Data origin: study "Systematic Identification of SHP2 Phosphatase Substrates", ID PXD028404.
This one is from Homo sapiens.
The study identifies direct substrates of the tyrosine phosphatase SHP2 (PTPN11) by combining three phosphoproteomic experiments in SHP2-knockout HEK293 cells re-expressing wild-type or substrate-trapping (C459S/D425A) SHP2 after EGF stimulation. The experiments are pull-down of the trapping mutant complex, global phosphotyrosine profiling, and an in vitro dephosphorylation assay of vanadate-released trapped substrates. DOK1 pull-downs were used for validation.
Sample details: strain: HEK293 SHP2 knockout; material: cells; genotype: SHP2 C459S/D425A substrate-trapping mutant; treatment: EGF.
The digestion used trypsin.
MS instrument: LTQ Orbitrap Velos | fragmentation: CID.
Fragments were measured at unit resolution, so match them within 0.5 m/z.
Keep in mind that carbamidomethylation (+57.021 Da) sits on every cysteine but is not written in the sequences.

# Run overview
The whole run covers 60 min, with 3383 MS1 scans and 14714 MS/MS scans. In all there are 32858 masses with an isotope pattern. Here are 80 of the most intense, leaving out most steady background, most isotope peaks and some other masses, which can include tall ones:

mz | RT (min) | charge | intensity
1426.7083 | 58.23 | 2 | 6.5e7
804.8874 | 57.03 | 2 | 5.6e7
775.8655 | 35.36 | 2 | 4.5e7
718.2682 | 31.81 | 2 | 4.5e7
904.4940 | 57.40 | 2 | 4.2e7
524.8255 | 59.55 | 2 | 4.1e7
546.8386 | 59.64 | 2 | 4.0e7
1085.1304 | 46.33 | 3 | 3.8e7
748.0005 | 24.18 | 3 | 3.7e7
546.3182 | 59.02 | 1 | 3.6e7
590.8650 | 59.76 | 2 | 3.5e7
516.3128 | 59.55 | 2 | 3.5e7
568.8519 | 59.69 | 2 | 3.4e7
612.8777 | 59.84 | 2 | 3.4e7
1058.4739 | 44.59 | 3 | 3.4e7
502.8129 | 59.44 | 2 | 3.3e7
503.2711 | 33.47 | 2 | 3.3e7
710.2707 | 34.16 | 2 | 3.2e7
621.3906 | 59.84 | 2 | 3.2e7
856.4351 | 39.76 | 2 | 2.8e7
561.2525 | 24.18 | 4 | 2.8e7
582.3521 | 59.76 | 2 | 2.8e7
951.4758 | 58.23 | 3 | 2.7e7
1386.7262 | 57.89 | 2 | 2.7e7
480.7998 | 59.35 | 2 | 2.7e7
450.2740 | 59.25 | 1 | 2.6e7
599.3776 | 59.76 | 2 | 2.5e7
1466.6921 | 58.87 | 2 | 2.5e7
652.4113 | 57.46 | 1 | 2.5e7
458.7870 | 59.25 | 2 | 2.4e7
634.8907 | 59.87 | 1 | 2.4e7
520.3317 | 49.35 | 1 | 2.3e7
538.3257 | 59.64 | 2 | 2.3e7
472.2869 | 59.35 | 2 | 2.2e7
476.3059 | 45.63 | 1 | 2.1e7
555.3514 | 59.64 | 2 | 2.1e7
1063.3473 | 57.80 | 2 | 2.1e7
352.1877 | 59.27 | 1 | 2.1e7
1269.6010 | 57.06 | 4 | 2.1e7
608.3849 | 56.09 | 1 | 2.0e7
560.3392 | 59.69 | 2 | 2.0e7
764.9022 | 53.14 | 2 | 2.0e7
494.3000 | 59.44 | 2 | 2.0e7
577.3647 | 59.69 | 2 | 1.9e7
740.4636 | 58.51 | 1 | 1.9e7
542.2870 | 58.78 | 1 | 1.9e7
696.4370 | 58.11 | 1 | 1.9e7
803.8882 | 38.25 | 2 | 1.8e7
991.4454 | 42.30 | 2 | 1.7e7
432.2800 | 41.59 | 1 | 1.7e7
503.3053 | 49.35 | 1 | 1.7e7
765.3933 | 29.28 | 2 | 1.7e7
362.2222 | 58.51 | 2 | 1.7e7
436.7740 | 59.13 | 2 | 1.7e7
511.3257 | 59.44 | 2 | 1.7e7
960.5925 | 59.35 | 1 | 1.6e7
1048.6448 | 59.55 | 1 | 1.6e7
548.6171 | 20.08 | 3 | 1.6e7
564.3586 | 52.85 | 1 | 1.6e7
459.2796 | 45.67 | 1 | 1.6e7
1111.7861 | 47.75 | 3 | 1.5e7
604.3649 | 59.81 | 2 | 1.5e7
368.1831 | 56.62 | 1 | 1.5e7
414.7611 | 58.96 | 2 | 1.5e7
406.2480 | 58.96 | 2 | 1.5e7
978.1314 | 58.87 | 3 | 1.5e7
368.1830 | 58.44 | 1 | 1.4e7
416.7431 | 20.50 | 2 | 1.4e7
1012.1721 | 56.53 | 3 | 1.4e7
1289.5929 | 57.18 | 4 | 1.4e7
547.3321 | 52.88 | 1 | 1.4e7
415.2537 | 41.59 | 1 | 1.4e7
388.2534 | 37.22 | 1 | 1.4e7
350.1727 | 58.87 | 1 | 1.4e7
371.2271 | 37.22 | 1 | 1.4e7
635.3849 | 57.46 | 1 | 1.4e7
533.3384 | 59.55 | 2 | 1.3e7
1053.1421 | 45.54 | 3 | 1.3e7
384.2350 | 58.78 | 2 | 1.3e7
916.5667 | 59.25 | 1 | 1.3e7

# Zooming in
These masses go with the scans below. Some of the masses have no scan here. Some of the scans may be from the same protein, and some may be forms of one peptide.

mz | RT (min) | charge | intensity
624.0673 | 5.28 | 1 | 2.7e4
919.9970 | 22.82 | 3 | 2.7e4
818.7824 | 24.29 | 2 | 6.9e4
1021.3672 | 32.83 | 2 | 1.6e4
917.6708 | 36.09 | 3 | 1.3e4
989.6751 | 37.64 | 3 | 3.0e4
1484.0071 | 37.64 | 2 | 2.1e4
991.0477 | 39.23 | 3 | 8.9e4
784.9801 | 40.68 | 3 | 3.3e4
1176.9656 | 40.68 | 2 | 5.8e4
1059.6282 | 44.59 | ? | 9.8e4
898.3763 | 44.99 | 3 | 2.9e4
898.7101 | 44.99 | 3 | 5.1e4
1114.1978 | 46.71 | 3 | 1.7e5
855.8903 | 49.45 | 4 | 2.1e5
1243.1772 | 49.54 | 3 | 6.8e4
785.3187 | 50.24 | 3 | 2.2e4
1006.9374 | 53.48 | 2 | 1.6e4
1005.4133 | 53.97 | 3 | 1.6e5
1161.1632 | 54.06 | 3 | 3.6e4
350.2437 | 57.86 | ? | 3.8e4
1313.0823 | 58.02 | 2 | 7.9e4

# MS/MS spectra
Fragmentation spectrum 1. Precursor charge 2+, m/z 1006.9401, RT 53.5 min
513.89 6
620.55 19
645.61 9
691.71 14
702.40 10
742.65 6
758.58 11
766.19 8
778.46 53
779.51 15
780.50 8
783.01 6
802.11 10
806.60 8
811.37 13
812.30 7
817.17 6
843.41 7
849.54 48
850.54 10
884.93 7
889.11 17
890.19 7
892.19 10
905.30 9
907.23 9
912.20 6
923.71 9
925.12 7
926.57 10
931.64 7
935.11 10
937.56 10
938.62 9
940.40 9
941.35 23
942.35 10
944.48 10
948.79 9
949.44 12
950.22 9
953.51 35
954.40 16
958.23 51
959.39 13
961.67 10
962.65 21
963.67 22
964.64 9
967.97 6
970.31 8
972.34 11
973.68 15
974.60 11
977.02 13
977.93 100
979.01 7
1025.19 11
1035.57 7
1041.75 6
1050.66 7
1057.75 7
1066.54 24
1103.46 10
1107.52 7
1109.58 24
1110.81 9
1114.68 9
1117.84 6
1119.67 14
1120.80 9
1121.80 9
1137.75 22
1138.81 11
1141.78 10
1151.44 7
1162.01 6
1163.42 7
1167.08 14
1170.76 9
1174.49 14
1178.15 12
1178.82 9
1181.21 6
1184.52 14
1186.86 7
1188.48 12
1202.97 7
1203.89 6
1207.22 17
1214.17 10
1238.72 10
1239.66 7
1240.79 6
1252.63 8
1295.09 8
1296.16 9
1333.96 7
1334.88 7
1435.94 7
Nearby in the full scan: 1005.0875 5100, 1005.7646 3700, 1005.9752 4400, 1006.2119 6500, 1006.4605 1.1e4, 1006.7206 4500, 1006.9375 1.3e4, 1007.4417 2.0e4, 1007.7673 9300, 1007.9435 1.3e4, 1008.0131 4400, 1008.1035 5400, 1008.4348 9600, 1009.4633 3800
Call: FFQGS(ph)QEFLASASASAER [98%]
From: Zinc finger CCCH-type antiviral protein 1 (ZC3HAV1, Q7Z2W4)
Peak assignments:
620.55,y6
778.46,y8
849.54,y9
962.65,y10
1109.58,y11
1238.72,y12
1435.94,y14-H3PO4
806.60,b7-H3PO4
953.51,b8-H3PO4
1066.54,b9-H3PO4
1137.75,b10-H3PO4
958.23,precursor-H3PO4++
779.51,y8 13C
850.54,y9 13C
954.40,b8-H3PO4 13C
1138.81,b10-H3PO4 13C
1239.66,y12 13C

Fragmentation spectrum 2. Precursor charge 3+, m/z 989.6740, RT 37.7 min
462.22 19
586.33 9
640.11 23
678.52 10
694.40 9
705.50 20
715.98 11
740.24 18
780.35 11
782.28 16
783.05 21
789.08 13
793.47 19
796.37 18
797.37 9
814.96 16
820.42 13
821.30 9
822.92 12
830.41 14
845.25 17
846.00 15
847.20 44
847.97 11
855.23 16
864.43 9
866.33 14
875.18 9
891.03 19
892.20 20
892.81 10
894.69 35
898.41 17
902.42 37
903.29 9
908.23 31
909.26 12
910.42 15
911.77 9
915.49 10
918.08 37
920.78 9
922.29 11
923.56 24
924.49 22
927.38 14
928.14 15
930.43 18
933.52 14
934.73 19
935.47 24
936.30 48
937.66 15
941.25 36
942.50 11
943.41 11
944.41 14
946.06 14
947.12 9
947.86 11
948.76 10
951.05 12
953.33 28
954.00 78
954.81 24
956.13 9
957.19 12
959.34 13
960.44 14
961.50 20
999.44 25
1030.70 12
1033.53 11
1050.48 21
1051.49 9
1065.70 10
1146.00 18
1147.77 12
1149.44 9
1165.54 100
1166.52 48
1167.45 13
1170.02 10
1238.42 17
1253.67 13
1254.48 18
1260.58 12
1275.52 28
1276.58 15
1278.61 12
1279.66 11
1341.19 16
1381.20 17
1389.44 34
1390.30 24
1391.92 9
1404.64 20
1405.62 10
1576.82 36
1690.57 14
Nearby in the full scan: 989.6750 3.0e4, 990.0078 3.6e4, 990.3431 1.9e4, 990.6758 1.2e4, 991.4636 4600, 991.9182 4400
Call: M(ox)ESEGGADDS(ph)AEEGDLLDDDDNEDRGD [90%] or M(ox)ES(ph)EGGADDSAEEGDLLDDDDNEDRGD [10%]
From: Heterogeneous nuclear ribonucleoproteins C1/C2 (HNRNPC, P07910)
Peak assignments under the best match:
462.22,y4
705.50,y6
820.42,y7
935.47,y8
1050.48,y9
1165.54,y10
1278.61,y11
847.20,y15++
911.77,y16++
1030.70,y18++
793.47,b8
908.23,b9
1275.52,b12
1404.64,b13
1576.82,b15
789.08,b15++
1389.44,b25++
1260.58,y11-H2O
1253.67,b23++ or y24-H3PO4++
957.19,precursor-H3PO4+++
909.26,b9 13C
1051.49,y9 13C
1166.52,y10 13C
1276.58,b12 13C
1279.66,y11 13C
1405.62,b13 13C

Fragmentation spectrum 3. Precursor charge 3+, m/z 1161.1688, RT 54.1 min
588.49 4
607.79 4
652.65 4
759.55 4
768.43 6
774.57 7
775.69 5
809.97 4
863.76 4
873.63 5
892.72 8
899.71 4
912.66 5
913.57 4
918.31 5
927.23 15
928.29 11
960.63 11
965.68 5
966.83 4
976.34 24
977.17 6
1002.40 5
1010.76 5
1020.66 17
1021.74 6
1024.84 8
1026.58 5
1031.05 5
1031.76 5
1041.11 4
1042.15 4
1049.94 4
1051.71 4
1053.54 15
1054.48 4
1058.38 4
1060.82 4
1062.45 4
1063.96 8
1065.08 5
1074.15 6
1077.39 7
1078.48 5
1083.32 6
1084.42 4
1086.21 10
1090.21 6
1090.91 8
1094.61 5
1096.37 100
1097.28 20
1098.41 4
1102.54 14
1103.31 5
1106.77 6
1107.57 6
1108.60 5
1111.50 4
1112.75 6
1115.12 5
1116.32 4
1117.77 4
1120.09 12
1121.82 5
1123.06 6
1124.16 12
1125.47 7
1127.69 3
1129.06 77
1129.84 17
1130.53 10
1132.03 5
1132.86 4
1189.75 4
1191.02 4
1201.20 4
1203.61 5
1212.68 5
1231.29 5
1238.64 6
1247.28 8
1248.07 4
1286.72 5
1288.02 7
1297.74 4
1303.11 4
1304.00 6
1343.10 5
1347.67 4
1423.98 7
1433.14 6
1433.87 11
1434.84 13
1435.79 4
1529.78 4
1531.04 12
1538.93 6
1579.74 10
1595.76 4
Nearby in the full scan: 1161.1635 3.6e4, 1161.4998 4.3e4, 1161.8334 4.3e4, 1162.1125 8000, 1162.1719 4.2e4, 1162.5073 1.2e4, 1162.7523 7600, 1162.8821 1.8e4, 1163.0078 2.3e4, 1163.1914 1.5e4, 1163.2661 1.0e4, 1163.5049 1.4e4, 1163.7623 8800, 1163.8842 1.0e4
Call: KVPVQEIDDDFFPS(ph)S(ph)GEEAEAASVGEGGGGGRK [90%]
From: DNA excision repair protein ERCC-6 (ERCC6, Q03468)
Peak assignments:
588.49,y7
774.57,y9
873.63,y10
960.63,y11
1031.76,y12
1102.54,y13
1053.54,y30+++
1286.72,b11
1433.87,b12
1531.04,b13
912.66,b16-H3PO4++
1212.68,b22-H3PO4++
976.34,y21-H3PO4++ or y20++

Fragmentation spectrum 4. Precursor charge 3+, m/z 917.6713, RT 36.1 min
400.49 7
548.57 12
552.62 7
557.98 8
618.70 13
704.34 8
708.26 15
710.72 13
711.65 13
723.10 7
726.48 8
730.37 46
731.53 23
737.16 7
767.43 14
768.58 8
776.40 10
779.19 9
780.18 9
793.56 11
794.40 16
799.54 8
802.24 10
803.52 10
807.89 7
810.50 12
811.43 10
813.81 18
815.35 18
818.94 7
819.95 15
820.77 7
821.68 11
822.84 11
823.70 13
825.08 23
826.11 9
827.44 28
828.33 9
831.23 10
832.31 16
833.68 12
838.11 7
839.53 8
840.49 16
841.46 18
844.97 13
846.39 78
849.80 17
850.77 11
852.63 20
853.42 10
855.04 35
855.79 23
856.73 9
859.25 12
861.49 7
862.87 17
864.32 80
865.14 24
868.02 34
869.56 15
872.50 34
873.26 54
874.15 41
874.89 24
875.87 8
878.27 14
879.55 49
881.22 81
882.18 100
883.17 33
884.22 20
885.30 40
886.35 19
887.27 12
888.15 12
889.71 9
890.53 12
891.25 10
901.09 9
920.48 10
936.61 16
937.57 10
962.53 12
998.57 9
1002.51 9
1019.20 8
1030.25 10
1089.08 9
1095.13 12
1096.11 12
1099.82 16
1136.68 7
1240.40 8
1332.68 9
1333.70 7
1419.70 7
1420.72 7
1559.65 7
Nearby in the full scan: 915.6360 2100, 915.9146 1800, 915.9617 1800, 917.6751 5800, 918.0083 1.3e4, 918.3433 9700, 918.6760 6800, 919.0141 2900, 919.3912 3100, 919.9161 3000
Call: SRS(ph)LS(ph)NSNPDISGT(ph)PTS(ph)PDDEVR [15%] or SRSLS(ph)NS(ph)NPDISGT(ph)PTS(ph)PDDEVR [15%] or SRS(ph)LSNS(ph)NPDISGT(ph)PTS(ph)PDDEVR [10%] or S(ph)RSLS(ph)NSNPDISGT(ph)PTS(ph)PDDEVR [10%]
From: Dedicator of cytokinesis protein 7 (DOCK7, Q96N67), if the peptide is right
Peak assignments under the best match:
730.37,y6
998.57,y8
710.72,y12++
767.43,y13++
825.08,y14++
873.26,y15++
1332.68,y22++
400.49,y7-H3PO4++
881.22,y16-H3PO4++
794.40,b7-H3PO4
819.95,b14-H2O++
962.53,b17-H3PO4++
1002.51,b17-H2O++
1240.40,b22-H3PO4++
864.32,a7 or y15-H2O++
885.30,precursor-H3PO4+++
731.53,y6 13C

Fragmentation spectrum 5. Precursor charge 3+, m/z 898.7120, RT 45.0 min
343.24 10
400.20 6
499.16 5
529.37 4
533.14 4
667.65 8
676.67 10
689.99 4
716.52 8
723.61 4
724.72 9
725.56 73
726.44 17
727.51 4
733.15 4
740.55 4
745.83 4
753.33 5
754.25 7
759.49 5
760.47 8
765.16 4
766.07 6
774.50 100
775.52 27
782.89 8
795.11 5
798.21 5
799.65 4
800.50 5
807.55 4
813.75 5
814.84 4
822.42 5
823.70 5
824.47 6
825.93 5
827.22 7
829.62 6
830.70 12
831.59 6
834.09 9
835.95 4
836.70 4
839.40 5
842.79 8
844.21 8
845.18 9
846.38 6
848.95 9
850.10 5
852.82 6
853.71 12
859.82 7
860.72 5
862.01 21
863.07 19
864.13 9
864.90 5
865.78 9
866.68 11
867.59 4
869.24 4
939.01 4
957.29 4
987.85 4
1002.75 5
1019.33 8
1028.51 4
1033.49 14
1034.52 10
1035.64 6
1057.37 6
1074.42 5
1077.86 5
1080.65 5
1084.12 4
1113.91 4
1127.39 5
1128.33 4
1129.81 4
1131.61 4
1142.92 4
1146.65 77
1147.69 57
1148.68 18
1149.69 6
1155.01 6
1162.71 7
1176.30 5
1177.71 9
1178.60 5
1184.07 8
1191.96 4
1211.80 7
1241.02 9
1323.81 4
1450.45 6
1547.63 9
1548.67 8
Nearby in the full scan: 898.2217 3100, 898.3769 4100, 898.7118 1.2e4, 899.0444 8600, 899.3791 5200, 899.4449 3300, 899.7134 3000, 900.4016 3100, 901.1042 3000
Call: NVNIYRDSAIPVES(ph)DT(ph)DDEGAPR via the M+1 peak [98%]
From: 60S ribosomal export protein NMD3 (NMD3, Q96D46)
Peak assignments:
343.24,y3
400.20,y4
529.37,y5
759.49,y7
1450.45,y12
1547.63,y13
774.50,y13++
830.70,y14++
866.68,y15++
760.47,b6
1033.49,b9
1146.65,b10
957.29,y9-H3PO4
1162.71,b21-H3PO4++
676.67,y11++ or y12-H3PO4++
725.56,y13-H3PO4++ or y12++
865.78,precursor-H3PO4+++
1034.52,b9 13C
1548.67,y13 13C

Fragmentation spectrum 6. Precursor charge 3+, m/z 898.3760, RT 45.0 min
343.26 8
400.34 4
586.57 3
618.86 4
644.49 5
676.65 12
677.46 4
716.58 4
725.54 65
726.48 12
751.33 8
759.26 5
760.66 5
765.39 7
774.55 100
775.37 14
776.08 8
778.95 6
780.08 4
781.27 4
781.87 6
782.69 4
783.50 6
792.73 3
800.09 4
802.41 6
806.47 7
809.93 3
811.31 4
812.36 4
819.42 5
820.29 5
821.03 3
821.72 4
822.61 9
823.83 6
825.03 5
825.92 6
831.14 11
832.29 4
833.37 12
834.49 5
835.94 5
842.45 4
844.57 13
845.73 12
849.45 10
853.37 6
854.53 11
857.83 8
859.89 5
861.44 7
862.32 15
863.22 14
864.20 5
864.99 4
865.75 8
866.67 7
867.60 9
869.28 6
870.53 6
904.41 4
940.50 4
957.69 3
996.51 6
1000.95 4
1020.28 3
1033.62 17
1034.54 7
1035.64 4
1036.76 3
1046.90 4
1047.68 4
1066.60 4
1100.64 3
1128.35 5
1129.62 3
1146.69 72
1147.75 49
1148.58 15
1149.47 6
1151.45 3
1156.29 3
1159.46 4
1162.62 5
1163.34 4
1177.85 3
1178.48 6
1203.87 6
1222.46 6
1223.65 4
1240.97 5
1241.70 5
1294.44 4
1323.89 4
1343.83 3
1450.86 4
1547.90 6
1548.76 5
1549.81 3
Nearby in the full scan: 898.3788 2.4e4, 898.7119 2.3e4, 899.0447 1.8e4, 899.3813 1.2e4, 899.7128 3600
Call: NVNIYRDSAIPVES(ph)DT(ph)DDEGAPR [99%]
From: 60S ribosomal export protein NMD3 (NMD3, Q96D46)
Peak assignments:
343.26,y3
400.34,y4
644.49,y6
759.26,y7
940.50,y8
1222.46,y10
774.55,y13++
831.14,y14++
1033.62,b9
1146.69,b10
842.45,y8-H3PO4
996.51,y18-H3PO4++
1162.62,b21-H3PO4++
676.65,y11++ or y12-H3PO4++
725.54,y13-H3PO4++ or y12++
865.75,precursor-H3PO4+++
1034.54,b9 13C
1223.65,y10 13C

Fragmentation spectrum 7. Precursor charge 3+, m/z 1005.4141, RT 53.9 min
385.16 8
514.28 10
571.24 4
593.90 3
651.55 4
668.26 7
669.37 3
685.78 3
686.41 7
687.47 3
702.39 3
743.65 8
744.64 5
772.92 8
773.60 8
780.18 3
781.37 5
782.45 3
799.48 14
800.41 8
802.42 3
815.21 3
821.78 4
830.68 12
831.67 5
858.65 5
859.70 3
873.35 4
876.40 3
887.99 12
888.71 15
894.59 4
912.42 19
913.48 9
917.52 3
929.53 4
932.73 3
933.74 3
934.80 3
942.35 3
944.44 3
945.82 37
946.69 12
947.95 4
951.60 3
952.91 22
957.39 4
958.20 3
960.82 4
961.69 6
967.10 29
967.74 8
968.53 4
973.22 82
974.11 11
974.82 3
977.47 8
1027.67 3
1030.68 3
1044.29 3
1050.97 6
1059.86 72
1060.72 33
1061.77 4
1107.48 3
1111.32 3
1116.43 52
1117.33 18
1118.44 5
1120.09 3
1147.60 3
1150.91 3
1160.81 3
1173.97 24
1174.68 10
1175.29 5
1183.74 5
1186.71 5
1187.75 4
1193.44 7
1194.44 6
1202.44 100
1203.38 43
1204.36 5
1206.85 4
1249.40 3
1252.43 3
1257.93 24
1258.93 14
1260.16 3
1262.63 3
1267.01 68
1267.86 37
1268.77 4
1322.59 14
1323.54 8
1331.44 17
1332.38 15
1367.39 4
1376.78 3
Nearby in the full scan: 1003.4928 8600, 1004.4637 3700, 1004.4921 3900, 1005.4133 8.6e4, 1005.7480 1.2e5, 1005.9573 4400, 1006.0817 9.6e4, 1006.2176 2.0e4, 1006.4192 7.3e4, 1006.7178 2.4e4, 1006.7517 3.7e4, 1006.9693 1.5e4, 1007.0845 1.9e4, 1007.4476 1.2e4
Call: DS(ph)AEEGDLLDDDDNEDRGDDQLELIK [99%]
From: Heterogeneous nuclear ribonucleoproteins C1/C2 (HNRNPC, P07910)
Peak assignments:
1030.68,y9
1186.71,y10
772.92,y13++
830.68,y14++
945.82,y16++
1059.86,y18++
1116.43,y19++
1173.97,y20++
1202.44,y21++
1267.01,y22++
1331.44,y23++
967.10,y25+++
385.16,b4-H3PO4
571.24,b6-H3PO4
799.48,b8-H3PO4
912.42,b9-H3PO4
514.28,b5-H3PO4 or b10-H3PO4++
887.99,y15++ or y23+++
973.22,precursor-H3PO4+++
800.41,b8-H3PO4 13C
913.48,b9-H3PO4 13C
1187.75,y10 13C

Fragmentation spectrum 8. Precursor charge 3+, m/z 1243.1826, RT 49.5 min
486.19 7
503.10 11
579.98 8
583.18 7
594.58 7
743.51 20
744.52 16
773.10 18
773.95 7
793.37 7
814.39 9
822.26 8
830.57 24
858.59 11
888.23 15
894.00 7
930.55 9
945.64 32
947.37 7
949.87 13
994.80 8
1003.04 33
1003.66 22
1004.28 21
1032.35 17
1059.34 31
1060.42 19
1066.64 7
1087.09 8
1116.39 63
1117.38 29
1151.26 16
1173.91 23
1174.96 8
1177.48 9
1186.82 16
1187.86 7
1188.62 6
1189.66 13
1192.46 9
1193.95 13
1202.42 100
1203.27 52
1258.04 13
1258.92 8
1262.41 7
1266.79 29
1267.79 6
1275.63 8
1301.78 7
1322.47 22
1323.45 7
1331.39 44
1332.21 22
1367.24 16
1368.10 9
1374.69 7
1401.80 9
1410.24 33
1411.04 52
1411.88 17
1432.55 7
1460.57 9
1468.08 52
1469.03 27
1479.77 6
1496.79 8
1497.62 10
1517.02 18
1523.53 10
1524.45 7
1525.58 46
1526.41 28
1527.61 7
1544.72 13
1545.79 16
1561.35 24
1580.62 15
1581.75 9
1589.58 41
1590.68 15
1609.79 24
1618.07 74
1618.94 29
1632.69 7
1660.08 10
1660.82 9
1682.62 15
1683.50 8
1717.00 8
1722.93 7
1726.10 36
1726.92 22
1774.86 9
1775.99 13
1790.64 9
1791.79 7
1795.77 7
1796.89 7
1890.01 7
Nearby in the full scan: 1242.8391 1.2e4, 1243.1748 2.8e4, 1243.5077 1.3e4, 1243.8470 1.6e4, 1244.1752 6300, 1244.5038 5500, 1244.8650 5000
Relative to scan 7, the neutral mass is about 713.31 Da heavier. Recurring here: that scan's y10, y19++, y20++, y21++ and y23++.
Call: M(ox)ESEGGADDSAEEGDLLDDDDN(deam)EDRGDDQLELIK [60%]
From: Heterogeneous nuclear ribonucleoproteins C1/C2 (HNRNPC, P07910), if the peptide is right
Peak assignments:
743.51,y6
858.59,y7
1186.82,y10
1301.78,y11
1545.79,y13
1660.82,y14
1775.99,y15
1003.66,y17++
1116.39,y19++
1173.91,y20++
1202.42,y21++
1331.39,y23++
1367.24,y24++
1411.04,y25++
1468.08,y26++
1525.58,y27++
1561.35,y28++
1589.58,y29++
1618.07,y30++
1682.62,y31++
1726.10,y32++
1151.26,y32+++
1790.64,y33++
793.37,b8
1401.80,y25-H2O++
1177.48,b12-H2O
1262.41,b24-H2O++
888.23,y23+++ or y15++
1187.86,y10 13C

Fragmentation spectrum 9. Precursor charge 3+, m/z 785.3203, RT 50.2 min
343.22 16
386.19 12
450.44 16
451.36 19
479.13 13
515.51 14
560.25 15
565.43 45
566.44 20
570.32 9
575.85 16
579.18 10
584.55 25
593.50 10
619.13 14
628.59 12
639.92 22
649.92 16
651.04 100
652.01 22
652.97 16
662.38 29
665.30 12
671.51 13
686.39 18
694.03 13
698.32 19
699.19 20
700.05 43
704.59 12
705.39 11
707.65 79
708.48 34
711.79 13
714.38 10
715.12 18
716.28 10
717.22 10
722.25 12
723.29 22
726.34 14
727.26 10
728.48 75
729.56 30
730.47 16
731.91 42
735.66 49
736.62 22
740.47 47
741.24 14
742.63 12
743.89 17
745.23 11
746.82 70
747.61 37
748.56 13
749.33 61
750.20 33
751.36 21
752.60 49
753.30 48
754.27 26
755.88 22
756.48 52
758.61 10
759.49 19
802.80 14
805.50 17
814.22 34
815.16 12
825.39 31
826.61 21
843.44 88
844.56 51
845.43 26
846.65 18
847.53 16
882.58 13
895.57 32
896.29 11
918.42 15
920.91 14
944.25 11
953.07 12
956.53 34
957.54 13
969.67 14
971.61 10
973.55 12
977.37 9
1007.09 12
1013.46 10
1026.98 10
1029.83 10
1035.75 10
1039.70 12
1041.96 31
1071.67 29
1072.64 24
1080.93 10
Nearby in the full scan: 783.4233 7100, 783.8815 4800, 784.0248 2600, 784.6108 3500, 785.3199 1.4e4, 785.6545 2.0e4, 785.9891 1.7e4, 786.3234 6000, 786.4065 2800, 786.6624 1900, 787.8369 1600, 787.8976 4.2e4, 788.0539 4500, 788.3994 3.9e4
Call: RSAAEM(ox)YGSS(ph)FDLDYDFQR [55%] or RSAAEM(ox)YGS(ph)SFDLDYDFQR [40%]
From: a variant or close relative of Heterogeneous nuclear ribonucleoproteins C1/C2 (HNRNPC, P07910)
Peak assignments under the best match:
450.44,y3
565.43,y4
728.48,y5
843.44,y6
956.53,y7
1071.67,y8
386.19,b4
662.38,b6
825.39,b7
882.58,b8
700.05,b12++
756.48,b13++
814.22,b14++
895.57,b15++
953.07,b16++
593.50,b11-H3PO4++
651.04,b12-H3PO4++
707.65,b13-H3PO4++
752.60,precursor-H3PO4+++
566.44,y4 13C
729.56,y5 13C
844.56,y6 13C
957.54,y7 13C
1072.64,y8 13C

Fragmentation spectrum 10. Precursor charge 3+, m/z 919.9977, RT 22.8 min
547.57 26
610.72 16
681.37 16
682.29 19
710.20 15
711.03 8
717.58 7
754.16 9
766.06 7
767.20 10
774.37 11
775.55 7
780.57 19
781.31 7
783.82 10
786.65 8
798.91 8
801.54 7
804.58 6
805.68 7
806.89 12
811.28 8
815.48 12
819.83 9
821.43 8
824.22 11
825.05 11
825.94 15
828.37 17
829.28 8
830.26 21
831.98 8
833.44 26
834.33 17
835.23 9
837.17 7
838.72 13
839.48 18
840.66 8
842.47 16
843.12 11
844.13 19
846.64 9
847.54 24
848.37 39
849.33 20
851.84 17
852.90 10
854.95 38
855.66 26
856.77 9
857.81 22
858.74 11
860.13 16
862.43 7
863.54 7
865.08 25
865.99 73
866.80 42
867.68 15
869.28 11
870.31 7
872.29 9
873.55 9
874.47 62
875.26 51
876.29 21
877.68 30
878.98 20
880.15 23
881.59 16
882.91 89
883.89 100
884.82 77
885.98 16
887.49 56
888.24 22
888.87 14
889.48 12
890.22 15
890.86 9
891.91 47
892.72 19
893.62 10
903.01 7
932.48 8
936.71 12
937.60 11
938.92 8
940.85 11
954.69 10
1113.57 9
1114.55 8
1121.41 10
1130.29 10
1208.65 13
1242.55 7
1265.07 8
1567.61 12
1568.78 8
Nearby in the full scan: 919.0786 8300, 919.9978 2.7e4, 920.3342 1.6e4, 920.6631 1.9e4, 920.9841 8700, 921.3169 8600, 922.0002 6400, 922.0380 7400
Call: LQEEGGGS(ph)DEEETGS(ph)PSEDGM(ox)QSAR [50%] or LQEEGGGSDEEETGS(ph)PSEDGM(ox)QS(ph)AR [10%] or LQEEGGGSDEEETGS(ph)PS(ph)EDGM(ox)QSAR [10%] or LQEEGGGS(ph)DEEET(ph)GSPSEDGM(ox)QSAR [5%]
From: Periodic tryptophan protein 1 homolog (PWP1, Q13610), if the peptide is right
Peak assignments under the best match:
774.37,y14++
838.72,y15++
940.85,b18-H3PO4++
887.49,precursor-H3PO4+++

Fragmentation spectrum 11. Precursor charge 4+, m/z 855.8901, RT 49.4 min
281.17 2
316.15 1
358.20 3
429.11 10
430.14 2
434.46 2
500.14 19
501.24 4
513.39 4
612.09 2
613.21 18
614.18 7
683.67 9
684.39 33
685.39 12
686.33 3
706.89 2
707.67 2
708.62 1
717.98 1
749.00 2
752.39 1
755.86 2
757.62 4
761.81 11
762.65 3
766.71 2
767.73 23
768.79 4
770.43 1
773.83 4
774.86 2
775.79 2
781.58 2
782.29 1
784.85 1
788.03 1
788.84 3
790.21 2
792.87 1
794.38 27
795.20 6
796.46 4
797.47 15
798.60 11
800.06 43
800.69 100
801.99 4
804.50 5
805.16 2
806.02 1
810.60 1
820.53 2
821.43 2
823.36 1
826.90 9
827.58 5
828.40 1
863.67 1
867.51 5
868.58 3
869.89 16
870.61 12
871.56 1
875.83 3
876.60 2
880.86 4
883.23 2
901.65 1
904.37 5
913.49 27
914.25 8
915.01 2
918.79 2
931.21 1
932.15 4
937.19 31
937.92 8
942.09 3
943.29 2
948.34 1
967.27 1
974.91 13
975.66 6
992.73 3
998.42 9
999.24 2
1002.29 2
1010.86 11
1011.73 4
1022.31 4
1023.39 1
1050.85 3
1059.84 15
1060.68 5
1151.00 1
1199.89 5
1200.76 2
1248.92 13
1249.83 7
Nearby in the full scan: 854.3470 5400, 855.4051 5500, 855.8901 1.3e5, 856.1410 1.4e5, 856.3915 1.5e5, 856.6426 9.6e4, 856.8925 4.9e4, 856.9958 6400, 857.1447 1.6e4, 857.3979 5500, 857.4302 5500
Call: (ac)-ADEAALALQPGGS(ph)PSAAGADREAASS(ph)PAGEPLRK [70%] or (ac)-ADEAALALQPGGS(ph)PSAAGADREAAS(ph)SPAGEPLRK [20%]
From: NAD-dependent protein deacetylase sirtuin-1 (SIRT1, Q96EB6)
Peak assignments under the best match:
513.39,y4
867.51,y8
932.15,y18++
1010.86,y20++
800.69,y24+++
1248.92,y25++
998.42,y30+++
358.20,b3
429.11,b4
500.14,b5
613.21,b6
684.39,b7
797.47,b8
937.19,b20++
870.61,b19-H2O++
1059.84,y21++ or b33-H3PO4+++
430.14,b4 13C
501.24,b5 13C
614.18,b6 13C
685.39,b7 13C
868.58,y8 13C

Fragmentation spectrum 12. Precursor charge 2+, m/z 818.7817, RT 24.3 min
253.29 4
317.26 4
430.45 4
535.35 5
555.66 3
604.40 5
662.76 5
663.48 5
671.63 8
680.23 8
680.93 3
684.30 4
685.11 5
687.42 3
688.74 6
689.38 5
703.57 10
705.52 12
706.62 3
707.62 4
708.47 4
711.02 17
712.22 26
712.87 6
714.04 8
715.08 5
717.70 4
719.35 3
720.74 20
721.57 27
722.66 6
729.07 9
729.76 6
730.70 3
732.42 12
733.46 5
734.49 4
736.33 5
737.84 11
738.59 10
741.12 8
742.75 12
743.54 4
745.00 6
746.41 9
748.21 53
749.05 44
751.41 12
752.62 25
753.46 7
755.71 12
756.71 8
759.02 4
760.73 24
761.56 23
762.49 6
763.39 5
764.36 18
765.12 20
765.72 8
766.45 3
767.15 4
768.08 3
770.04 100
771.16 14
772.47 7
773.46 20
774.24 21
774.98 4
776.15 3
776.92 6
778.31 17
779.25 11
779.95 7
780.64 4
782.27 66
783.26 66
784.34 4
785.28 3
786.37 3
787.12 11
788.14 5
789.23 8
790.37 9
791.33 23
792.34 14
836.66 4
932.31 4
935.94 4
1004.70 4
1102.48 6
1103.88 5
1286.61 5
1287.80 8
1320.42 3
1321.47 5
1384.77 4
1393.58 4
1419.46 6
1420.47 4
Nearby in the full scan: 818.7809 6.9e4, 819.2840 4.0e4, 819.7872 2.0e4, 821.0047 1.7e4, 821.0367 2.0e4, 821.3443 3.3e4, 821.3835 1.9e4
Call: DHS(ph)DS(ph)DDQM(ox)LVAK [99%]
From: G patch domain-containing protein 2 (GPATCH2, Q9NW75)
Peak assignments:
317.26,y3
430.45,y4
705.52,y6
1102.48,y9
253.29,b2
932.31,b7
1320.42,b10
1419.46,b11
1286.61,y11-H3PO4
712.22,y12-H3PO4++
719.35,b6-H3PO4
1321.47,b11-H3PO4
770.04,precursor-H3PO4++
706.62,y6 13C
1420.47,b11 13C

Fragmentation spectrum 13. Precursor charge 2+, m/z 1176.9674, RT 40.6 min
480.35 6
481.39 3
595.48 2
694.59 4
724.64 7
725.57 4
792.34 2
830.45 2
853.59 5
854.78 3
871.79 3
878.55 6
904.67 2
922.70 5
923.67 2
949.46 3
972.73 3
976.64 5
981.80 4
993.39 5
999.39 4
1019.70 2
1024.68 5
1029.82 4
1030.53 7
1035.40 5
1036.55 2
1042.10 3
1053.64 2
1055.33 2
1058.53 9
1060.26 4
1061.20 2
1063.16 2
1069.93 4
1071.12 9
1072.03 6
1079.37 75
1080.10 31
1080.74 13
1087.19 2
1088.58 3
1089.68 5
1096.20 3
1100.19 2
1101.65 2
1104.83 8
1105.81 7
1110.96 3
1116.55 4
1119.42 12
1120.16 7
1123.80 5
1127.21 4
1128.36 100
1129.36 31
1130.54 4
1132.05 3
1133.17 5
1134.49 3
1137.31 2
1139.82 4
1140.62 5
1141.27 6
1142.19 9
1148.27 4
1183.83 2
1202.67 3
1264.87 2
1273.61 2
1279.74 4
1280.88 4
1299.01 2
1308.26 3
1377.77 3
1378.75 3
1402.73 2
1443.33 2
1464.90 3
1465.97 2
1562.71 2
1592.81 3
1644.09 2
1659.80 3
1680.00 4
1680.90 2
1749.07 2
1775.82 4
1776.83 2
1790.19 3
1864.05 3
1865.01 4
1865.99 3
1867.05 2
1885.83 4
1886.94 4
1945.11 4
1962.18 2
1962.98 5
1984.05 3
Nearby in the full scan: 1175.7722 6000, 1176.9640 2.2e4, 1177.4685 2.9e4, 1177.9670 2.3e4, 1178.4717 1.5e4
Call: RNVPQEES(ph)LEDS(ph)DVDADFK [99%]
From: Importin subunit alpha-4 (KPNA3, O00505)
Peak assignments:
480.35,y4
694.59,y6
976.64,y8
724.64,b6
853.59,b7
1377.77,b11
1659.80,b13
878.55,y8-H3PO4
1202.67,y10-H2O
1402.73,y12-H3PO4
1885.83,y16-H3PO4
922.70,b8-H3PO4
1116.55,b9-NH3
1279.74,b11-H3PO4
1775.82,b15-H3PO4
1128.36,precursor-H3PO4++
481.39,y4 13C
725.57,b6 13C
854.78,b7 13C
923.67,b8-H3PO4 13C
1280.88,b11-H3PO4 13C
1378.75,b11 13C
1776.83,b15-H3PO4 13C

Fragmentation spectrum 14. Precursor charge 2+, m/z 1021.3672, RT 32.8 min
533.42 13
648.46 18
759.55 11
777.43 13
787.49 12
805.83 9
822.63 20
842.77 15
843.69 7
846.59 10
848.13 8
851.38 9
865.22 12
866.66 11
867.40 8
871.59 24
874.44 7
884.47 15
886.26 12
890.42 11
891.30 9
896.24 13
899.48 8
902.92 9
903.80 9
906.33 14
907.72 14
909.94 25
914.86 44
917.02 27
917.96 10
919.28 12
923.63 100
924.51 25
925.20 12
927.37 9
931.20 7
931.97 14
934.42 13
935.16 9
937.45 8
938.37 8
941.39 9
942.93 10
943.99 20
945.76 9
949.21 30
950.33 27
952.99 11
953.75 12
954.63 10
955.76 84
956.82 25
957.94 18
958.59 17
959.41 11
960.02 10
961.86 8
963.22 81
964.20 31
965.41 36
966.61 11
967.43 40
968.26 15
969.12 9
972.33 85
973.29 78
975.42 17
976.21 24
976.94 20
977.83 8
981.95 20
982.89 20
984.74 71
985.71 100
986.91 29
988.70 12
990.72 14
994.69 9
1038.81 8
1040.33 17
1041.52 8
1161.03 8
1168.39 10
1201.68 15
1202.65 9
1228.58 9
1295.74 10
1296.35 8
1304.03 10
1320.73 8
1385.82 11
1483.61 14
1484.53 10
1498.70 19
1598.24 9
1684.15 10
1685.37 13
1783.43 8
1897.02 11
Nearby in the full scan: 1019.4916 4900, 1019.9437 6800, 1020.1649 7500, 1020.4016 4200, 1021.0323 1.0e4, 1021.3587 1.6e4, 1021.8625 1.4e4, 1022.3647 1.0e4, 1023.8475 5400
Call: DSNELS(ph)DS(ph)AGEEDSADLK [95%]
From: ATPase MORC2 (MORC2, Q9Y6X9)
Peak assignments:
533.42,y5
648.46,y6
777.43,y7
906.33,y8
963.22,y9
1483.61,y13
914.86,y17-H3PO4++
1296.35,b12-H3PO4
972.33,precursor-H3PO4++
964.20,y9 13C
1484.53,y13 13C

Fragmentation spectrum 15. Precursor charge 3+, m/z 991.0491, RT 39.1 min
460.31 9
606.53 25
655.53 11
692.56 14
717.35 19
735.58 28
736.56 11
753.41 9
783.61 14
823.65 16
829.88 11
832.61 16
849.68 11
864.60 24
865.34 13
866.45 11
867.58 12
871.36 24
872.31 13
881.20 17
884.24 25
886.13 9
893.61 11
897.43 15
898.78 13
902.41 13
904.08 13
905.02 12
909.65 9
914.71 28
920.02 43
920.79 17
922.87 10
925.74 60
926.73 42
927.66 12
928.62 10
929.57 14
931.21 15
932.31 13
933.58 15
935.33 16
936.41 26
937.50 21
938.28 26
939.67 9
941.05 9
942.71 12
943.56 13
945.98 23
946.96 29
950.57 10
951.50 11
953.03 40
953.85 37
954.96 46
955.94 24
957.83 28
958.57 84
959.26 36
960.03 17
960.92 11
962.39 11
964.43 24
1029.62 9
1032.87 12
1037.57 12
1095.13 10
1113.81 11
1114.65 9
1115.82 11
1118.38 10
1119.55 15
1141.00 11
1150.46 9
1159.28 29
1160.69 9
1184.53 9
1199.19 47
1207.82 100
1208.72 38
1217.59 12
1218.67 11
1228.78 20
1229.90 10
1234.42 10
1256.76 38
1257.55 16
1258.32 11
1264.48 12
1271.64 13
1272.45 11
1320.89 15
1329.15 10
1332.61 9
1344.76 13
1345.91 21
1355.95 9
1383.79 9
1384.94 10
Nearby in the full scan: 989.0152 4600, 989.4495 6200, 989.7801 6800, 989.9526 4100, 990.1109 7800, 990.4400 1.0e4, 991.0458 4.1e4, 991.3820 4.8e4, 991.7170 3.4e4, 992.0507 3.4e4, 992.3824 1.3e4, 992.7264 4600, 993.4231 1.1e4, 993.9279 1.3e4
Call: ALFKPPEDSQDDES(ph)DS(ph)DAEEEQTTK [75%] or ALFKPPEDS(ph)QDDESDS(ph)DAEEEQTTK [15%]
From: THO complex subunit 5 (THOC5, Q13769)
Peak assignments under the best match:
606.53,y5
735.58,y6
864.60,y7
1217.59,y10
1332.61,y11
1037.57,y17++
1095.13,y18++
1256.76,y21++
1320.89,y22++
783.61,b7
898.78,b8
1113.81,b10
1228.78,b11
1199.19,b21-H3PO4++
1207.82,y21-H3PO4++ or y20++
958.57,precursor-H3PO4+++
736.56,y6 13C
1114.65,b10 13C
1218.67,y10 13C
1229.90,b11 13C

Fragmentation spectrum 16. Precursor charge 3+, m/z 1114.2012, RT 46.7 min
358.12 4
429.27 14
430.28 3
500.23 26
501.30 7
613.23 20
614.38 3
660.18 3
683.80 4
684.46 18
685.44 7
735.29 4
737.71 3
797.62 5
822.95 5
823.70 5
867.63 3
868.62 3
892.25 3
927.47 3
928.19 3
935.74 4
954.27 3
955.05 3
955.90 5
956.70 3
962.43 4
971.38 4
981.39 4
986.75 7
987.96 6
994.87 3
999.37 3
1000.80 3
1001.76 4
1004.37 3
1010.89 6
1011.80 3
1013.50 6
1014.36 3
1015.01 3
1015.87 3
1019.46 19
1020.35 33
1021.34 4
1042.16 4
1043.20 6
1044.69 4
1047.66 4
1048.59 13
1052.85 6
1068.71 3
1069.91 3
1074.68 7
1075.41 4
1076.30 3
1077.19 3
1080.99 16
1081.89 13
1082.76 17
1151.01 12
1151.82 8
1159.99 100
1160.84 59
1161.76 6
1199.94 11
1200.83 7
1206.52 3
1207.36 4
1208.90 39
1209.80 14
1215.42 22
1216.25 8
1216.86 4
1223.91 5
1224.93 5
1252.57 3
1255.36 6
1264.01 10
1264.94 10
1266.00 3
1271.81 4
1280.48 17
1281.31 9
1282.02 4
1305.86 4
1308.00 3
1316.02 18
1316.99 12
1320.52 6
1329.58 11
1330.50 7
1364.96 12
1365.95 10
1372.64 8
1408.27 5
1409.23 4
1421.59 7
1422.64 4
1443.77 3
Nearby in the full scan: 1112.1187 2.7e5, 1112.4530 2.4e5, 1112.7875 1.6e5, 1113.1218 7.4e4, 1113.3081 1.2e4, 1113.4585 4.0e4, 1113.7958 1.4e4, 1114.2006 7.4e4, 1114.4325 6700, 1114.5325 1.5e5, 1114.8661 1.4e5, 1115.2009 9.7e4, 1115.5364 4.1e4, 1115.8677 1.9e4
Call: (ac)-ADEAALALQPGGS(ph)PSAAGADREAASSPAGEPLRK [90%] or (ac)-ADEAALALQPGGSPS(ph)AAGADREAASSPAGEPLRK [5%]
From: NAD-dependent protein deacetylase sirtuin-1 (SIRT1, Q96EB6)
Peak assignments under the best match:
867.63,y8
1019.46,y21++
1159.99,y24++
1208.90,y25++
1329.58,y27++
1364.96,y28++
358.12,b3
429.27,b4
500.23,b5
613.23,b6
684.46,b7
1082.76,y23-H3PO4++
1280.48,y27-H3PO4++
1316.02,y28-H3PO4++
1151.01,b24++ or y24-H2O++
430.28,b4 13C
501.30,b5 13C
614.38,b6 13C
685.44,b7 13C

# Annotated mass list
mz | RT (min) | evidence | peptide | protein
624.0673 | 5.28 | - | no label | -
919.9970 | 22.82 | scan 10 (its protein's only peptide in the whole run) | LQEEGGGS(ph)DEEETGS(ph)PSEDGM(ox)QSAR (uncertain) | PWP1, if the peptide is right (rests on one peptide)
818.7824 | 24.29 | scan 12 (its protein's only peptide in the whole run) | DHS(ph)DS(ph)DDQM(ox)LVAK | GPATCH2 (rests on one peptide)
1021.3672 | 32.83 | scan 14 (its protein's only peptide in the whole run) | DSNELS(ph)DS(ph)AGEEDSADLK | MORC2 (rests on one peptide)
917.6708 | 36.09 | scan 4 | SRS(ph)LS(ph)NSNPDISGT(ph)PTS(ph)PDDEVR (only a guess) | DOCK7, if the peptide is right
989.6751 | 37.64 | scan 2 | M(ox)ESEGGADDS(ph)AEEGDLLDDDDNEDRGD (site uncertain) | HNRNPC
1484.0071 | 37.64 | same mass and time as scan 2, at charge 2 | M(ox)ESEGGADDS(ph)AEEGDLLDDDDNEDRGD (site uncertain) | HNRNPC
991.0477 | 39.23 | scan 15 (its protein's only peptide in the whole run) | ALFKPPEDSQDDES(ph)DS(ph)DAEEEQTTK (site uncertain) | THOC5 (rests on one peptide)
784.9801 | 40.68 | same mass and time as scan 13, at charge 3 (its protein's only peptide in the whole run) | RNVPQEES(ph)LEDS(ph)DVDADFK | KPNA3 (rests on one peptide)
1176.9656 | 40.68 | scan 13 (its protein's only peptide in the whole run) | RNVPQEES(ph)LEDS(ph)DVDADFK | KPNA3 (rests on one peptide)
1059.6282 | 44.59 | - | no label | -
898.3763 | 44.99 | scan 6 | NVNIYRDSAIPVES(ph)DT(ph)DDEGAPR | NMD3
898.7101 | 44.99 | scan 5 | NVNIYRDSAIPVES(ph)DT(ph)DDEGAPR via the M+1 peak | NMD3
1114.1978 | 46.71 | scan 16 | (ac)-ADEAALALQPGGS(ph)PSAAGADREAASSPAGEPLRK (site uncertain) | SIRT1
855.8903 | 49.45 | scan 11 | (ac)-ADEAALALQPGGS(ph)PSAAGADREAASS(ph)PAGEPLRK (site uncertain) | SIRT1
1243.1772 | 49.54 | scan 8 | M(ox)ESEGGADDSAEEGDLLDDDDN(deam)EDRGDDQLELIK (uncertain) | HNRNPC, if the peptide is right
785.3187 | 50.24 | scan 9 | RSAAEM(ox)YGSS(ph)FDLDYDFQR (site uncertain) | a variant or close relative of HNRNPC
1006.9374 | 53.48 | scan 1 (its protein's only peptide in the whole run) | FFQGS(ph)QEFLASASASAER | ZC3HAV1 (rests on one peptide)
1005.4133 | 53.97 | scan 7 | DS(ph)AEEGDLLDDDDNEDRGDDQLELIK | HNRNPC
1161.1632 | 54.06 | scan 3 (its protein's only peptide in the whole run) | KVPVQEIDDDFFPS(ph)S(ph)GEEAEAASVGEGGGGGRK | ERCC6 (rests on one peptide)
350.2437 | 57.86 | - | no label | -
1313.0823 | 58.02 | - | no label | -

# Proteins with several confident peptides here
- Scans 2, 7 and 9: 3 peptides of Heterogeneous nuclear ribonucleoproteins C1/C2 (HNRNPC, P07910) or of its close relatives. Scan 8 may belong here too.